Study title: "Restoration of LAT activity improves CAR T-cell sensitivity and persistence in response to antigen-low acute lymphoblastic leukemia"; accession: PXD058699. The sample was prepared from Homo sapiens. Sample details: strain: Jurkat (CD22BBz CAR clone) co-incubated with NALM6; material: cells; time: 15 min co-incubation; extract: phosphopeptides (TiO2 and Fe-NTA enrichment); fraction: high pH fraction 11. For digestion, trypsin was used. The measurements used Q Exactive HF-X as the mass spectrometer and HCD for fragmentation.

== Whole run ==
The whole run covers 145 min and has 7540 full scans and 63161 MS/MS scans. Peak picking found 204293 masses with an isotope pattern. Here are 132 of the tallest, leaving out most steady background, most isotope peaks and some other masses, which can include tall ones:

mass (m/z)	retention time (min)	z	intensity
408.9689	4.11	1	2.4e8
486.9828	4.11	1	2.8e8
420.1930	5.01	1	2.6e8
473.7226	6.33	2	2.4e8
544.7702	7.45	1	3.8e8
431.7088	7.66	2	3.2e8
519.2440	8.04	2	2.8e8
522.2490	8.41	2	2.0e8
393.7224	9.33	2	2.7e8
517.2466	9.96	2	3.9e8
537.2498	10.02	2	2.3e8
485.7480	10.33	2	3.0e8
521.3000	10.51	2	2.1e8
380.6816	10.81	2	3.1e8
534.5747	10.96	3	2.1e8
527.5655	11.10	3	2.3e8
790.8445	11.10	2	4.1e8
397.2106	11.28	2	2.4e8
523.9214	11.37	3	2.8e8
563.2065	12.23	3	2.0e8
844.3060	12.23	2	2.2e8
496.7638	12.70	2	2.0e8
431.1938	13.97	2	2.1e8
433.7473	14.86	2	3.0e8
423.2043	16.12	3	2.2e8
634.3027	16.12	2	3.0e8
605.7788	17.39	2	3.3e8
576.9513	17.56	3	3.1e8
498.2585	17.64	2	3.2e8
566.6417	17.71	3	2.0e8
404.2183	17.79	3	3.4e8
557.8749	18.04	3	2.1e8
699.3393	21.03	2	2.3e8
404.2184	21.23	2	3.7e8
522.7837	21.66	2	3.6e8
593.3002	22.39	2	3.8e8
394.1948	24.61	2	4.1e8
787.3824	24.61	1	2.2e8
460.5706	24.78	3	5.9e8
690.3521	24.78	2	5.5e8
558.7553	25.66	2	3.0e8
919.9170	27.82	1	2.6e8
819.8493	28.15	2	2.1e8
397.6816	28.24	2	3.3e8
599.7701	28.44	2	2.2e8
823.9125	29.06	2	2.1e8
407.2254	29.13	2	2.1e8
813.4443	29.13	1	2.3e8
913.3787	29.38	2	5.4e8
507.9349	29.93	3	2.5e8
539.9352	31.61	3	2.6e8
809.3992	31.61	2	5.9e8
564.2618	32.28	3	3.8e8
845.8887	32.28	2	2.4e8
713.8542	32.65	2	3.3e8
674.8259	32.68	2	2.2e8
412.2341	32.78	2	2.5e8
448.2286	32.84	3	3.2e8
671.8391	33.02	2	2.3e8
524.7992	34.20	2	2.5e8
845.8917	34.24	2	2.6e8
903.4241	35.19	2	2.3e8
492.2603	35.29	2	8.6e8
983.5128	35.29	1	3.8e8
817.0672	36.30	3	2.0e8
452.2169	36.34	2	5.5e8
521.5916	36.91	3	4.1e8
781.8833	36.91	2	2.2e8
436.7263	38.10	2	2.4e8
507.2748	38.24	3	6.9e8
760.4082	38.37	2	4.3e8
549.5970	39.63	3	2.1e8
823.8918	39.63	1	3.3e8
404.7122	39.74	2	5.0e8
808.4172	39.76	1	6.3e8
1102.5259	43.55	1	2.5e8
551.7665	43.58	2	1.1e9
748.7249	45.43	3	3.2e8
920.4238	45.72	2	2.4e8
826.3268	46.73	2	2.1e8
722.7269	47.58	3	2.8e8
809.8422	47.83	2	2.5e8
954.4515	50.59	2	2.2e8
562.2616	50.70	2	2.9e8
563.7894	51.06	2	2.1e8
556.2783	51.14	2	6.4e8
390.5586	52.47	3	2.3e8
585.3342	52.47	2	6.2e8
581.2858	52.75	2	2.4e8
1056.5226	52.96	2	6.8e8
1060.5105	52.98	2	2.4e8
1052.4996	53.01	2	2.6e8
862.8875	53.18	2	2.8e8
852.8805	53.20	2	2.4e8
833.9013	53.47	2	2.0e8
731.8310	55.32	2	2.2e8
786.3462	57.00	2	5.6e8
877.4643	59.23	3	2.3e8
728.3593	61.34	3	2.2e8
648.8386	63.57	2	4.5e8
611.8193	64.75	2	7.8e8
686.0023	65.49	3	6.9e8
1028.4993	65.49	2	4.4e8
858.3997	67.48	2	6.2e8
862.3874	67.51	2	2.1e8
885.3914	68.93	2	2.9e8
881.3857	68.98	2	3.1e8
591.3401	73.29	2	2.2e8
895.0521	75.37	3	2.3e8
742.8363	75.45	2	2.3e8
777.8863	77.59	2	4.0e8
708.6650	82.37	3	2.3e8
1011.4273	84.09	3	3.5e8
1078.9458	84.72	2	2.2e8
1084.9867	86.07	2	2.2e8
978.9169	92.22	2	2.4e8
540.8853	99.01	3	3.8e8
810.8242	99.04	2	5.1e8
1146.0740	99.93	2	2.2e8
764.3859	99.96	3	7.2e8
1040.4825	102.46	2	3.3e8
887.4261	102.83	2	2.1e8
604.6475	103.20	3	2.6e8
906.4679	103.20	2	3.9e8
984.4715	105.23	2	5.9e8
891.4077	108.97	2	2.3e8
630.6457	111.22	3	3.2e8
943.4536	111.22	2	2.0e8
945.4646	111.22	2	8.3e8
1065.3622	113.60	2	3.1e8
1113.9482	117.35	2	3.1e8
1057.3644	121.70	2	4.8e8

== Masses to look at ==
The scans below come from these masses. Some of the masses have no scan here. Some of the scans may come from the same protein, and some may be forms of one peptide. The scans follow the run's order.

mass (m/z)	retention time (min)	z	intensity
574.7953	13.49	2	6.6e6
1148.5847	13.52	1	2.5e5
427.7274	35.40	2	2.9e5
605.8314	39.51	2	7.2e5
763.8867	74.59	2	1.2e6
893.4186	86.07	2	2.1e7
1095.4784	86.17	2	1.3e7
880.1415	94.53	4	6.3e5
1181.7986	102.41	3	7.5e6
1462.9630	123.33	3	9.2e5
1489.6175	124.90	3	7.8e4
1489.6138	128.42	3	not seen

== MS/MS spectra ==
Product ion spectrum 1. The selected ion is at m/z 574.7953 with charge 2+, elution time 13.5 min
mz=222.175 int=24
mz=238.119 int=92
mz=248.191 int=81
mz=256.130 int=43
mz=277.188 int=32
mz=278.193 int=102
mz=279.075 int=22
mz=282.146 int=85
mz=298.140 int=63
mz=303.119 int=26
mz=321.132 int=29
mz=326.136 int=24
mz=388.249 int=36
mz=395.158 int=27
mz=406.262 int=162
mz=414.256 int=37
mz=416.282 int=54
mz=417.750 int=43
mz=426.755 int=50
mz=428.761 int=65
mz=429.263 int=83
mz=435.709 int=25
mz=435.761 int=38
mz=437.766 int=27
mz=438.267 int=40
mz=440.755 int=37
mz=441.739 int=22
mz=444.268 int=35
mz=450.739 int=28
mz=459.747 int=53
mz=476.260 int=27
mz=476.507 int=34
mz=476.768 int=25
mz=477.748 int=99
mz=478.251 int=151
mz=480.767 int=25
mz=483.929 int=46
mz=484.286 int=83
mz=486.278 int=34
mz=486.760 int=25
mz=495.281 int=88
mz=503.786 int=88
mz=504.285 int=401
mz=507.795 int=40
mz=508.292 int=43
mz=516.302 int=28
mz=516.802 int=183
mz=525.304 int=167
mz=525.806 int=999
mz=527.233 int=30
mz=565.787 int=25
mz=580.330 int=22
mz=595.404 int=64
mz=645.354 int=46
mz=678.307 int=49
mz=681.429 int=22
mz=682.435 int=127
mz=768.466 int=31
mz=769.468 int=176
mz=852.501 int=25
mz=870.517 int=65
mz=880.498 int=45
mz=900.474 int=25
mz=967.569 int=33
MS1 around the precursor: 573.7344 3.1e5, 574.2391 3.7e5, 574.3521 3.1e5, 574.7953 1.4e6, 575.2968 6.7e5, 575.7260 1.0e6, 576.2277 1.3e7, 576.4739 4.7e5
Peak annotations:
ion	m/z
y2	222.175
y4	406.262
y6	595.404
y7	682.435
y8	769.468
y9	870.517
y9²⁺	435.761
y10	967.569
y10²⁺	484.286
b2	279.075
y4-H2O	388.249
y9-H2O	852.501
y9-H2O²⁺	426.755
b3-H3PO4	282.146
b7-H3PO4	645.354
b10-H3PO4	900.474
b10-H3PO4²⁺	450.739
parent-H3PO4²⁺	525.806
parent-H2O²⁺	565.787
int. PSA-H2O	238.119
int. PSA	256.130
Candidate: T[Phospho]PTSSGK[Label:2H(4)]PSAK[Label:2H(4)]
Conf.: 0.99
Also possible: -
Source protein: DNA topoisomerase 2-beta (TOP2B, Q02880)

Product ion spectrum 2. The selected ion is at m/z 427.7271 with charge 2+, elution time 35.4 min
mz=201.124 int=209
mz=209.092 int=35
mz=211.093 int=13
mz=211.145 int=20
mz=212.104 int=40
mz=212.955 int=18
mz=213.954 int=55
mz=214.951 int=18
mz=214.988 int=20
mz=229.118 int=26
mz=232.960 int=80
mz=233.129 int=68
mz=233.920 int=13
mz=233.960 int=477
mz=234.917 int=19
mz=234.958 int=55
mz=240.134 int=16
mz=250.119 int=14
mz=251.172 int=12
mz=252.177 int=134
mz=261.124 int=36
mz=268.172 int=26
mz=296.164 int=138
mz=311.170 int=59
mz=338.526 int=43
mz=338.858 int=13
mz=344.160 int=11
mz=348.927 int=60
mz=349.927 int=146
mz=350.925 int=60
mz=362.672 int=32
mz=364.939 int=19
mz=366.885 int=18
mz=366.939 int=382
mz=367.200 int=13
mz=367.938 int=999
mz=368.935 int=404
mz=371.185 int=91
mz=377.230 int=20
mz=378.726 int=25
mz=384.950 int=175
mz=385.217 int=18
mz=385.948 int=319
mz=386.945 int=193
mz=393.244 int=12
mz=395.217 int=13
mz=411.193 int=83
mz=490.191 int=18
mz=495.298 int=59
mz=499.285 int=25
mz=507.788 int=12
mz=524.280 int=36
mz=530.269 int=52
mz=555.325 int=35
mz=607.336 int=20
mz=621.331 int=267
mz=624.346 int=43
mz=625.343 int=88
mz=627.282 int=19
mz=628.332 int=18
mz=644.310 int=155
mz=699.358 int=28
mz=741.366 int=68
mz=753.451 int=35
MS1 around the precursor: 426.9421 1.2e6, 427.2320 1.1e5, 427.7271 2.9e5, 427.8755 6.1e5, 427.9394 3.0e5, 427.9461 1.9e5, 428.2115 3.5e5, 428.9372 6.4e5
Peak annotations:
ion	m/z
y2	252.177
y3	367.200
y4	530.269
y5	644.310
y6	741.366
y6²⁺	371.185
b2	211.145
y5-NH3	627.282
y6-NH3²⁺	362.672
Candidate: LPNYDAR[Label:13C(6)]
Conf.: 0.80
Also possible: something unlisted [0.20]
Source protein: DNA topoisomerase 2-beta (TOP2B, Q02880), if the peptide is right

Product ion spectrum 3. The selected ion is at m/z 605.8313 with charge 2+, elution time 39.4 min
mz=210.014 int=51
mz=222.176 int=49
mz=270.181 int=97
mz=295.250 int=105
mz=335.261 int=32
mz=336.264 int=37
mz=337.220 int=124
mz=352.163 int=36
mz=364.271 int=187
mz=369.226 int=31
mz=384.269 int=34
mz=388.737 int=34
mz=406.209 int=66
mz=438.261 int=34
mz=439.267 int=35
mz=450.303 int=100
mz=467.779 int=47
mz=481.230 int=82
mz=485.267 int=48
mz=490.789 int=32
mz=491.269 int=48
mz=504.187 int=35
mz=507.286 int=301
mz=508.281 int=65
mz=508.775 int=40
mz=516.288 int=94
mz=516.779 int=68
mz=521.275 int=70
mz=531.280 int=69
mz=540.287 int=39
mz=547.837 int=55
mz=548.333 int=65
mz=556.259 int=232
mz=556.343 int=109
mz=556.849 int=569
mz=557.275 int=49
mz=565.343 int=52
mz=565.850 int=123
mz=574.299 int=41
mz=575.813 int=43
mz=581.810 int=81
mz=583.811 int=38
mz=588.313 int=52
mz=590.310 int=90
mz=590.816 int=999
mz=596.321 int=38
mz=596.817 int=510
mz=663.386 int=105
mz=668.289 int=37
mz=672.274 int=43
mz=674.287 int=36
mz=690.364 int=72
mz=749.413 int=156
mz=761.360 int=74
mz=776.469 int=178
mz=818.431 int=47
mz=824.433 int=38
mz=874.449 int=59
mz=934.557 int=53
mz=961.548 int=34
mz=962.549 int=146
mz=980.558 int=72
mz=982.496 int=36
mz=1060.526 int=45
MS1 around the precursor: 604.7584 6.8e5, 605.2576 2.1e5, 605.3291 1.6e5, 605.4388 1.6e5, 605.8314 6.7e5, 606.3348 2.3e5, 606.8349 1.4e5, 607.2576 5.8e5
Peak annotations:
ion	m/z
y2	337.220
y3	450.303
y6	749.413
b2	295.250
b6	761.360
b7	874.449
b8	1060.526
y7-H3PO4	818.431
b3-H3PO4	364.271
b6-H3PO4	663.386
b7-H3PO4	776.469
b7-H3PO4²⁺	388.737
b8-H3PO4	962.549
parent-H3PO4²⁺	556.849
Candidate: R[Label:13C(6)]K[Label:2H(4)]S[Phospho]PSDLWK[Label:2H(4)]
Conf.: 0.99
Also possible: -
Source protein: DNA topoisomerase 2-beta (TOP2B, Q02880) (or a close relative)

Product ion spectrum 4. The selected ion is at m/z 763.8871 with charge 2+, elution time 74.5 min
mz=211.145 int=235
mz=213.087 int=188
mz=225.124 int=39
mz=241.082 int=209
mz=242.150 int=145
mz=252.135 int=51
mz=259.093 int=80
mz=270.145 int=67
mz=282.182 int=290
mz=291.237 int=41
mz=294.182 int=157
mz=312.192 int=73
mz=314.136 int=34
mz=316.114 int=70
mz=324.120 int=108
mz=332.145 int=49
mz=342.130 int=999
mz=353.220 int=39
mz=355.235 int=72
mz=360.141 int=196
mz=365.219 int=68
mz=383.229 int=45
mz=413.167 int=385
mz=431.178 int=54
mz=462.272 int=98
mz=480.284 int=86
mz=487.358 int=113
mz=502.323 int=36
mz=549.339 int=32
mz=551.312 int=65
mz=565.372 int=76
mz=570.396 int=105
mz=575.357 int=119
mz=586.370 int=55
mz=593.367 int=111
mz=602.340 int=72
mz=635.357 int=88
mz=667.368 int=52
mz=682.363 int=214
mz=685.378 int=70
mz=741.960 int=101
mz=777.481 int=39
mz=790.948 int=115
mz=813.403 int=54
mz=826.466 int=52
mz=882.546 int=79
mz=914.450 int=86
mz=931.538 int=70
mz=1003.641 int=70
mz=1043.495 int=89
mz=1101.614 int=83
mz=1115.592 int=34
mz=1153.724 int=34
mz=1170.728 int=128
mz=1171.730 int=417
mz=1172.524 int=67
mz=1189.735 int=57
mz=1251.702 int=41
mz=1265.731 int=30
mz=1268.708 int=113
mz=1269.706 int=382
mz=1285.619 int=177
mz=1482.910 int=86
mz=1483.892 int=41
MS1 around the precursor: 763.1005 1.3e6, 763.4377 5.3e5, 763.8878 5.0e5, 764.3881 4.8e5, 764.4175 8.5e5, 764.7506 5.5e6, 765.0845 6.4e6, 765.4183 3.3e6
Peak annotations:
ion	m/z
y6	682.363
y7	813.403
y8	914.450
y9	1043.495
y11	1285.619
b2	242.150
b3	355.235
b2-NH3	225.124
Candidate: LQLEETMPSPYGR[Label:13C(6)]
Conf.: 0.90
Also possible: -
Source protein: DNA topoisomerase 2-beta (TOP2B, Q02880)

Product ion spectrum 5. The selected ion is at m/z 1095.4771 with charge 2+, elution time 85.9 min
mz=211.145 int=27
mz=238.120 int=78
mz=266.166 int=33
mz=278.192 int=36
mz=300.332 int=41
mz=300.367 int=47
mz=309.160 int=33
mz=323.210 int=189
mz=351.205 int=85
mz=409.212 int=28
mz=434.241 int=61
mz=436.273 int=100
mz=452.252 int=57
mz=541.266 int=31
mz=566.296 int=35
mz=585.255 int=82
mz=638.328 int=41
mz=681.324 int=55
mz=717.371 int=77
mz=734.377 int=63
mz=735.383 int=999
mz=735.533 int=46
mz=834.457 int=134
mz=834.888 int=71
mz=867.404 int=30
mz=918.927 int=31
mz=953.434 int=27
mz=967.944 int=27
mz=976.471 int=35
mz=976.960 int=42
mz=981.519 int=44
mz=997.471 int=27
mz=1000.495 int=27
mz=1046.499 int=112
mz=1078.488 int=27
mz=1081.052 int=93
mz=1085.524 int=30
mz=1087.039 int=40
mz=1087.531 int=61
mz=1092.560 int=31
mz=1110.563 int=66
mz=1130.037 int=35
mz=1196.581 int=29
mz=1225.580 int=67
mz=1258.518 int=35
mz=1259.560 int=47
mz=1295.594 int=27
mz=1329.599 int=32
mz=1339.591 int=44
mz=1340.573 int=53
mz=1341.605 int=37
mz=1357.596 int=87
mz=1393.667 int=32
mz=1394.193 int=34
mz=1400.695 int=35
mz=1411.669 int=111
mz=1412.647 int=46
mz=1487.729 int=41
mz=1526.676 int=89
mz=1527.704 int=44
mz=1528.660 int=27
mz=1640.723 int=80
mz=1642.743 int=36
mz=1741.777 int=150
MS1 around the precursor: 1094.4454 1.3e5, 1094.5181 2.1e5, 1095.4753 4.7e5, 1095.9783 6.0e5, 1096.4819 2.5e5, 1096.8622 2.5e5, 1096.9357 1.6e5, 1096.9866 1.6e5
Peak annotations:
ion	m/z
y2	266.166
y4	436.273
y6	638.328
y7	735.383
y8	834.457
y9	981.519
y10	1110.563
y11	1225.580
y13	1411.669
y14	1526.676
y15	1640.723
y16	1741.777
y18²⁺	976.471
y7-H2O	717.371
y10-H2O	1092.560
y13-H2O	1393.667
y17-H2O²⁺	918.927
y18-NH3²⁺	967.944
b3-H3PO4	238.120
b4-H3PO4	351.205
b5-H3PO4	452.252
b6-H3PO4	566.296
b7-H3PO4	681.324
b12-H3PO4	1258.518
b13-H3PO4	1357.596
parent-H3PO4²⁺	1046.499
int. PI	211.145
int. PITND	541.266
int. PSDGLD	585.255
Candidate: AS[Phospho]PITNDGEDEFVPSDGLDK[Label:2H(4)]
Conf.: 0.99
Also possible: -
Source protein: DNA topoisomerase 2-beta (TOP2B, Q02880)

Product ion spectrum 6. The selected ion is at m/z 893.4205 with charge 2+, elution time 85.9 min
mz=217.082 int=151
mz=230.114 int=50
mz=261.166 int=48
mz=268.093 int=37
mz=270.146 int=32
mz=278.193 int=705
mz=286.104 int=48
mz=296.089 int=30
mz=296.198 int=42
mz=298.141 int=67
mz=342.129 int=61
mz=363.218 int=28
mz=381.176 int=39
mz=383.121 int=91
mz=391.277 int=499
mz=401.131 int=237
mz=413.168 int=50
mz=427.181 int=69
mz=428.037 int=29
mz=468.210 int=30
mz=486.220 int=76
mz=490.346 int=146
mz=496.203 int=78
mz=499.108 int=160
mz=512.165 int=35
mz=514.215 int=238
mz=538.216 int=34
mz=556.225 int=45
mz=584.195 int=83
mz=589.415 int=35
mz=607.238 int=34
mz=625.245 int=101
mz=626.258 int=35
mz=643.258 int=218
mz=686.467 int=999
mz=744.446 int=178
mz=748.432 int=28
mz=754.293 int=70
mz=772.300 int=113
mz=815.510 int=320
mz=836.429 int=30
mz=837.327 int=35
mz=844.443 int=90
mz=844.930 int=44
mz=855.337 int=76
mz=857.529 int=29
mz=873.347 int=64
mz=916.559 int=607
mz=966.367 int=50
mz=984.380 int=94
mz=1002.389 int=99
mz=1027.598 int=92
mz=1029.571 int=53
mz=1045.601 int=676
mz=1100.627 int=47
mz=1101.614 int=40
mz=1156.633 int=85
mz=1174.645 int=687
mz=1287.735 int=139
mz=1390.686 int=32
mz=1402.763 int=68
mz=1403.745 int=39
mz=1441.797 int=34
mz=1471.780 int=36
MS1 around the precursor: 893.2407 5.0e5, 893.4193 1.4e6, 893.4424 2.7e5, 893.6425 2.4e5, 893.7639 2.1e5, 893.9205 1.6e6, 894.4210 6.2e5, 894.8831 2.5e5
Peak annotations:
ion	m/z
y2	278.193
y3	391.277
y4	490.346
y5	589.415
y6	686.467
y7	815.510
y8	916.559
y9	1045.601
y10	1174.645
y11	1287.735
y12	1402.763
b2	217.082
b4	499.108
y2-NH3	261.166
y9-H2O	1027.598
y10-H2O	1156.633
y13-H3PO4	1471.780
b3-H3PO4	286.104
b4-H3PO4	401.131
b5-H3PO4	514.215
b6-H3PO4	643.258
b7-H3PO4	772.300
b8-H3PO4	873.347
b9-H3PO4	1002.389
int. PVV	296.198
Candidate: SES[Phospho]DLEETEPVVIPR[Label:13C(6)]
Conf.: 0.95
Also possible: -
Source protein: DNA topoisomerase 2-beta (TOP2B, Q02880)

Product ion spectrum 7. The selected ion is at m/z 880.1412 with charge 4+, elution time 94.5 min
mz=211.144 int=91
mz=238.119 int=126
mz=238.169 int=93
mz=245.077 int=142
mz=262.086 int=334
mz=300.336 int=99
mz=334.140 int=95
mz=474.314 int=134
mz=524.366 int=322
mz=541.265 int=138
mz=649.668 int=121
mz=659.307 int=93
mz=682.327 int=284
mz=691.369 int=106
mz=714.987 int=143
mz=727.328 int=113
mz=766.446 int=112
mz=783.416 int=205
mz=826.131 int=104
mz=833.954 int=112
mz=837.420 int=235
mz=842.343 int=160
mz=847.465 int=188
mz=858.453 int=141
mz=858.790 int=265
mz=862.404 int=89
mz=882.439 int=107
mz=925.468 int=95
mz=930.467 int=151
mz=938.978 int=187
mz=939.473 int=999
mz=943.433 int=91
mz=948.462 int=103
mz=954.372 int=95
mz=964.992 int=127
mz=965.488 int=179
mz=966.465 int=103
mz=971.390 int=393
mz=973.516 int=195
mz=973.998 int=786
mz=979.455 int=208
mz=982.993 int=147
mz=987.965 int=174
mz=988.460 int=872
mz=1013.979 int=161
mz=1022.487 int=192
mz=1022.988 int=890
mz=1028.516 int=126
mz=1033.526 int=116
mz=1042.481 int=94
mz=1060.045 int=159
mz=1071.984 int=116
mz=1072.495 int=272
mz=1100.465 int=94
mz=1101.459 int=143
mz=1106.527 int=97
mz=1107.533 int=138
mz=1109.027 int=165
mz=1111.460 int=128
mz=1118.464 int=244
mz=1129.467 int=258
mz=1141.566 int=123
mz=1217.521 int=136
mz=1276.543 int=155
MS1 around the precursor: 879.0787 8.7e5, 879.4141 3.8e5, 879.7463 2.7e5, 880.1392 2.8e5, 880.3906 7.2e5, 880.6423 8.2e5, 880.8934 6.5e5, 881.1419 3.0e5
Peak annotations:
ion	m/z
y2	238.169
y5	524.366
y6	691.369
y8	939.473
y15²⁺	882.439
y18²⁺	1071.984
y18³⁺	714.987
b11	1129.467
b12	1276.543
y18-H3PO4²⁺	1022.988
b3-H2O	238.119
b11-H2O	1111.460
int. PITND	541.265
y18²⁺ 13C	1072.495
Candidate: ASPITNDGEDEFVPS[Phospho]DGLDK[Label:2H(4)]DEYTFS[Phospho]PGK[Label:2H(4)]SK[Label:2H(4)]
Conf.: 0.70
Also possible: ASPITNDGEDEFVPSDGLDK[Label:2H(4)]DEY[Phospho]TFS[Phospho]PGK[Label:2H(4)]SK[Label:2H(4)] [0.10]; something unlisted [0.20]
Localization is not certain.
Source protein: DNA topoisomerase 2-beta (TOP2B, Q02880), if the peptide is right

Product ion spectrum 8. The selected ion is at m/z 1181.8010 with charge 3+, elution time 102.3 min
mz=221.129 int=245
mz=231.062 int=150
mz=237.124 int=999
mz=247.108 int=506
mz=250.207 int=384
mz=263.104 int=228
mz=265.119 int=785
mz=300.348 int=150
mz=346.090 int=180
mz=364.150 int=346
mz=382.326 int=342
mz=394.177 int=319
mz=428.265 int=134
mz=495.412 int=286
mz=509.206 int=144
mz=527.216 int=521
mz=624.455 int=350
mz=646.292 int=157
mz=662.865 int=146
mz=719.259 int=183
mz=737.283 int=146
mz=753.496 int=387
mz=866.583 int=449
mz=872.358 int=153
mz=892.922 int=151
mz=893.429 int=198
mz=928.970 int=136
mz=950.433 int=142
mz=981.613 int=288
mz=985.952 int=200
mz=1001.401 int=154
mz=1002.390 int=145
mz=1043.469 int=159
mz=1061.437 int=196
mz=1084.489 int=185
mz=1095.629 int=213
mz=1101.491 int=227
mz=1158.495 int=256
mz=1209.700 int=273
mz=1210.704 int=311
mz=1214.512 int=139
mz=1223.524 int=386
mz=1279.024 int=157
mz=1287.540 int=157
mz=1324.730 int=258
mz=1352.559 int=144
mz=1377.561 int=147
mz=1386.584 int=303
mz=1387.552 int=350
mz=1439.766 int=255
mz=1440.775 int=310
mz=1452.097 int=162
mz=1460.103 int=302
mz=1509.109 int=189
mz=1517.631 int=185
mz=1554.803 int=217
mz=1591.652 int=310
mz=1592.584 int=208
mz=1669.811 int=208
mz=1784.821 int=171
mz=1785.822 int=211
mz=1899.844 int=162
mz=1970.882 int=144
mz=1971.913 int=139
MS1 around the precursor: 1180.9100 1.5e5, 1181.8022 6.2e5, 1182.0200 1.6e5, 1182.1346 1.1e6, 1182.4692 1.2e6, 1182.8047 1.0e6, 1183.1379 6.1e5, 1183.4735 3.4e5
Peak annotations:
ion	m/z
y2	250.207
y3	382.326
y4	495.412
y5	624.455
y6	753.496
y7	866.583
y8	981.613
y10	1209.700
y11	1324.730
y11²⁺	662.865
y12	1439.766
y14	1669.811
y15	1784.821
y15²⁺	892.922
y16	1899.844
y16²⁺	950.433
y17	1970.882
y17²⁺	985.952
y18²⁺	1043.469
y20²⁺	1158.495
y22²⁺	1287.540
y25²⁺	1509.109
b2	265.119
b4	527.216
y21-NH3²⁺	1214.512
y22-NH3²⁺	1279.024
y24-H3PO4²⁺	1386.584
y25-H3PO4²⁺	1460.103
y26-H3PO4²⁺	1517.631
b2-H2O	247.108
b3-H2O	394.177
b4-H2O	509.206
b7-H3PO4	872.358
b8-H3PO4	1001.401
a2	237.124
int. DD	231.062
int. FD	263.104
int. DDD	346.090
int. TFD	364.150
y15²⁺ 13C	893.429
y10 13C	1210.704
y12 13C	1440.775
y15 13C	1785.822
Candidate: YTFDFS[Phospho]EEEDDDADDDDDDNNDLEELK[Label:2H(4)]VK[Label:2H(4)]
Conf.: 0.99
Also possible: -
Source protein: DNA topoisomerase 2-beta (TOP2B, Q02880)

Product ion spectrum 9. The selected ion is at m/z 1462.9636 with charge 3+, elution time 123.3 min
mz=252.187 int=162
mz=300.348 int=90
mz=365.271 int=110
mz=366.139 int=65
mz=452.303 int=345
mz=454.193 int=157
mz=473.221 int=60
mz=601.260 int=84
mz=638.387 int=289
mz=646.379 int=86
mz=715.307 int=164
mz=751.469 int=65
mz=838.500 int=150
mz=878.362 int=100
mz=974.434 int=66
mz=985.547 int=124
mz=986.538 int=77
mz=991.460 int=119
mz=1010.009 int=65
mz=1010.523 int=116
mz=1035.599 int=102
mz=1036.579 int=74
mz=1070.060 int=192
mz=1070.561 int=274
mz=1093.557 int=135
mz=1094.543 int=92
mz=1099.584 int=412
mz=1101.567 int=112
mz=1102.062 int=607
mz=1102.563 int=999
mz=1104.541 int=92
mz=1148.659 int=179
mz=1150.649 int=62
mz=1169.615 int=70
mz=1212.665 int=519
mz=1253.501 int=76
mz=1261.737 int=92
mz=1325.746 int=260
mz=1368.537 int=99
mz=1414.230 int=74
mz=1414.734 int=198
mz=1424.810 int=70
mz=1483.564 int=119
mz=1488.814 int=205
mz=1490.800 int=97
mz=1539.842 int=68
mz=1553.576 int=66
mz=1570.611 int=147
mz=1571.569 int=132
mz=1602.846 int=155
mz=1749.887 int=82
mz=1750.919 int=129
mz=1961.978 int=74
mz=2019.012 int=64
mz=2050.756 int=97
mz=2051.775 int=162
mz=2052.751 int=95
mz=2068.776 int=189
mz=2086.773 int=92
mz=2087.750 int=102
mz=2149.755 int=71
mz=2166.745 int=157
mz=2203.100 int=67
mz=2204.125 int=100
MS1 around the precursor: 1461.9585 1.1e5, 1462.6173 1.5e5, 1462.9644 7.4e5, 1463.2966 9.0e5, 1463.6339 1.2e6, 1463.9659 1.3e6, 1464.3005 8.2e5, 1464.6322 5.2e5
Peak annotations:
ion	m/z
y2	252.187
y3	365.271
y4	452.303
y5	638.387
y6	751.469
y7	838.500
y8	985.547
y9	1099.584
y10	1212.665
y11	1325.746
y12	1488.814
y13	1602.846
y16	1961.978
y17	2019.012
y17²⁺	1010.009
y19	2203.100
y19²⁺	1102.062
b11	1253.501
b12	1368.537
b13	1483.564
b14	1570.611
y10-CH4SO	1148.659
y12-CH4SO	1424.810
y19-CH4SO²⁺	1070.060
y19-NH3²⁺	1093.557
b14-NH3	1553.576
b20-H3PO4	2086.773
b20-H2O	2166.745
int. PSGPD	454.193
int. PSGPDF	601.260
y19-CH4SO²⁺ 13C	1070.561
y19²⁺ 13C	1102.563
Candidate: AAEEDETQNQHDDSSSDS[Phospho]GTPSGPDFNYILNM[Oxidation]SLWSLTK[Label:2H(4)]
Conf.: 0.35
Also possible: AAEEDETQNQHDDSSS[Phospho]DSGTPSGPDFNYILNM[Oxidation]SLWSLTK[Label:2H(4)] [0.30]; AAEEDETQNQHDDSS[Phospho]SDSGTPSGPDFNYILNM[Oxidation]SLWSLTK[Label:2H(4)] [0.20]; AAEEDETQNQHDDS[Phospho]SSDSGTPSGPDFNYILNM[Oxidation]SLWSLTK[Label:2H(4)] [0.05]
Localization is not certain.
Source protein: DNA topoisomerase 2-beta (TOP2B, Q02880)

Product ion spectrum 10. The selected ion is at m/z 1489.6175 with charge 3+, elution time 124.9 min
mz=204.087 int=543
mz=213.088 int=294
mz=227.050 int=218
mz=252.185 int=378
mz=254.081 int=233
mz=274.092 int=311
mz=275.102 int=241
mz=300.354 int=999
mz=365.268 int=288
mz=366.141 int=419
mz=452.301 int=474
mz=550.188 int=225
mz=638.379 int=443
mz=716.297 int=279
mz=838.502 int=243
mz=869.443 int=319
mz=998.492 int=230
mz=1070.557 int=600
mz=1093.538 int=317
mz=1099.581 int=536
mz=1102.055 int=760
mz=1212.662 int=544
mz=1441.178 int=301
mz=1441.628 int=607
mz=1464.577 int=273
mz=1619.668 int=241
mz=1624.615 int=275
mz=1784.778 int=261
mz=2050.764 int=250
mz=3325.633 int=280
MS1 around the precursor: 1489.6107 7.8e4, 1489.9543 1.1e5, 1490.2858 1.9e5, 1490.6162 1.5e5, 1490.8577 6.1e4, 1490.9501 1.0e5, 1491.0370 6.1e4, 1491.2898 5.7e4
Peak annotations: no assignments
Candidate: unknown

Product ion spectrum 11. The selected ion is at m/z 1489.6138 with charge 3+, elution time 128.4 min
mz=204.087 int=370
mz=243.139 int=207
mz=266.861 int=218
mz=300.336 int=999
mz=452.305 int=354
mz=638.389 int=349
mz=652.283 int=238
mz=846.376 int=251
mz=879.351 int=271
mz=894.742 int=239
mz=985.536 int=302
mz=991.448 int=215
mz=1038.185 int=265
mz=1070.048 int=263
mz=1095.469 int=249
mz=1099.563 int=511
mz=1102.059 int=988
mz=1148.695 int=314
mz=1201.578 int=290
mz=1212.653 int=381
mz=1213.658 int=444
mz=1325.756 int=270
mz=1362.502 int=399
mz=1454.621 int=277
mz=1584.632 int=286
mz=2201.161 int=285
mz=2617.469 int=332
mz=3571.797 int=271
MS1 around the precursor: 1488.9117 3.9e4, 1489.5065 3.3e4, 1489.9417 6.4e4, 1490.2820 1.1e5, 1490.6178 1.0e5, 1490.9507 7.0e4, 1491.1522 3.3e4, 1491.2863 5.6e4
Peak annotations: no assignments
Candidate: unknown

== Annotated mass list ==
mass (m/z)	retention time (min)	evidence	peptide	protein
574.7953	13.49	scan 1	T[Phospho]PTSSGK[Label:2H(4)]PSAK[Label:2H(4)]	TOP2B
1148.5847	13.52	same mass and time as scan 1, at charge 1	T[Phospho]PTSSGK[Label:2H(4)]PSAK[Label:2H(4)]	TOP2B
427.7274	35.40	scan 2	LPNYDAR[Label:13C(6)] (uncertain)	TOP2B, if the peptide is right
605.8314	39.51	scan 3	R[Label:13C(6)]K[Label:2H(4)]S[Phospho]PSDLWK[Label:2H(4)]	TOP2B (or a close relative)
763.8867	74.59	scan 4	LQLEETMPSPYGR[Label:13C(6)]	TOP2B
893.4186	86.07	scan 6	SES[Phospho]DLEETEPVVIPR[Label:13C(6)]	TOP2B
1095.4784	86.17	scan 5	AS[Phospho]PITNDGEDEFVPSDGLDK[Label:2H(4)]	TOP2B
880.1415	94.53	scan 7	ASPITNDGEDEFVPS[Phospho]DGLDK[Label:2H(4)]DEYTFS[Phospho]PGK[Label:2H(4)]SK[Label:2H(4)] (uncertain)	TOP2B, if the peptide is right
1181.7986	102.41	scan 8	YTFDFS[Phospho]EEEDDDADDDDDDNNDLEELK[Label:2H(4)]VK[Label:2H(4)]	TOP2B
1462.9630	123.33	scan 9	AAEEDETQNQHDDSSSDS[Phospho]GTPSGPDFNYILNM[Oxidation]SLWSLTK[Label:2H(4)] (site uncertain)	TOP2B
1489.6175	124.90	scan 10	unknown	-
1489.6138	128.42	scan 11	unknown	-

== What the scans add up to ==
- Scans 1, 3, 4, 5, 6, 8 and 9: 7 peptides of DNA topoisomerase 2-beta (TOP2B, Q02880). These scans cover residues 1118-1156, 1178-1186, 1228-1240, 1317-1327, 1342-1356 and 1370-1418 of its 1626 residues. 1 of the peptides could also come from a close relative. Scans 2 and 7 may belong here too.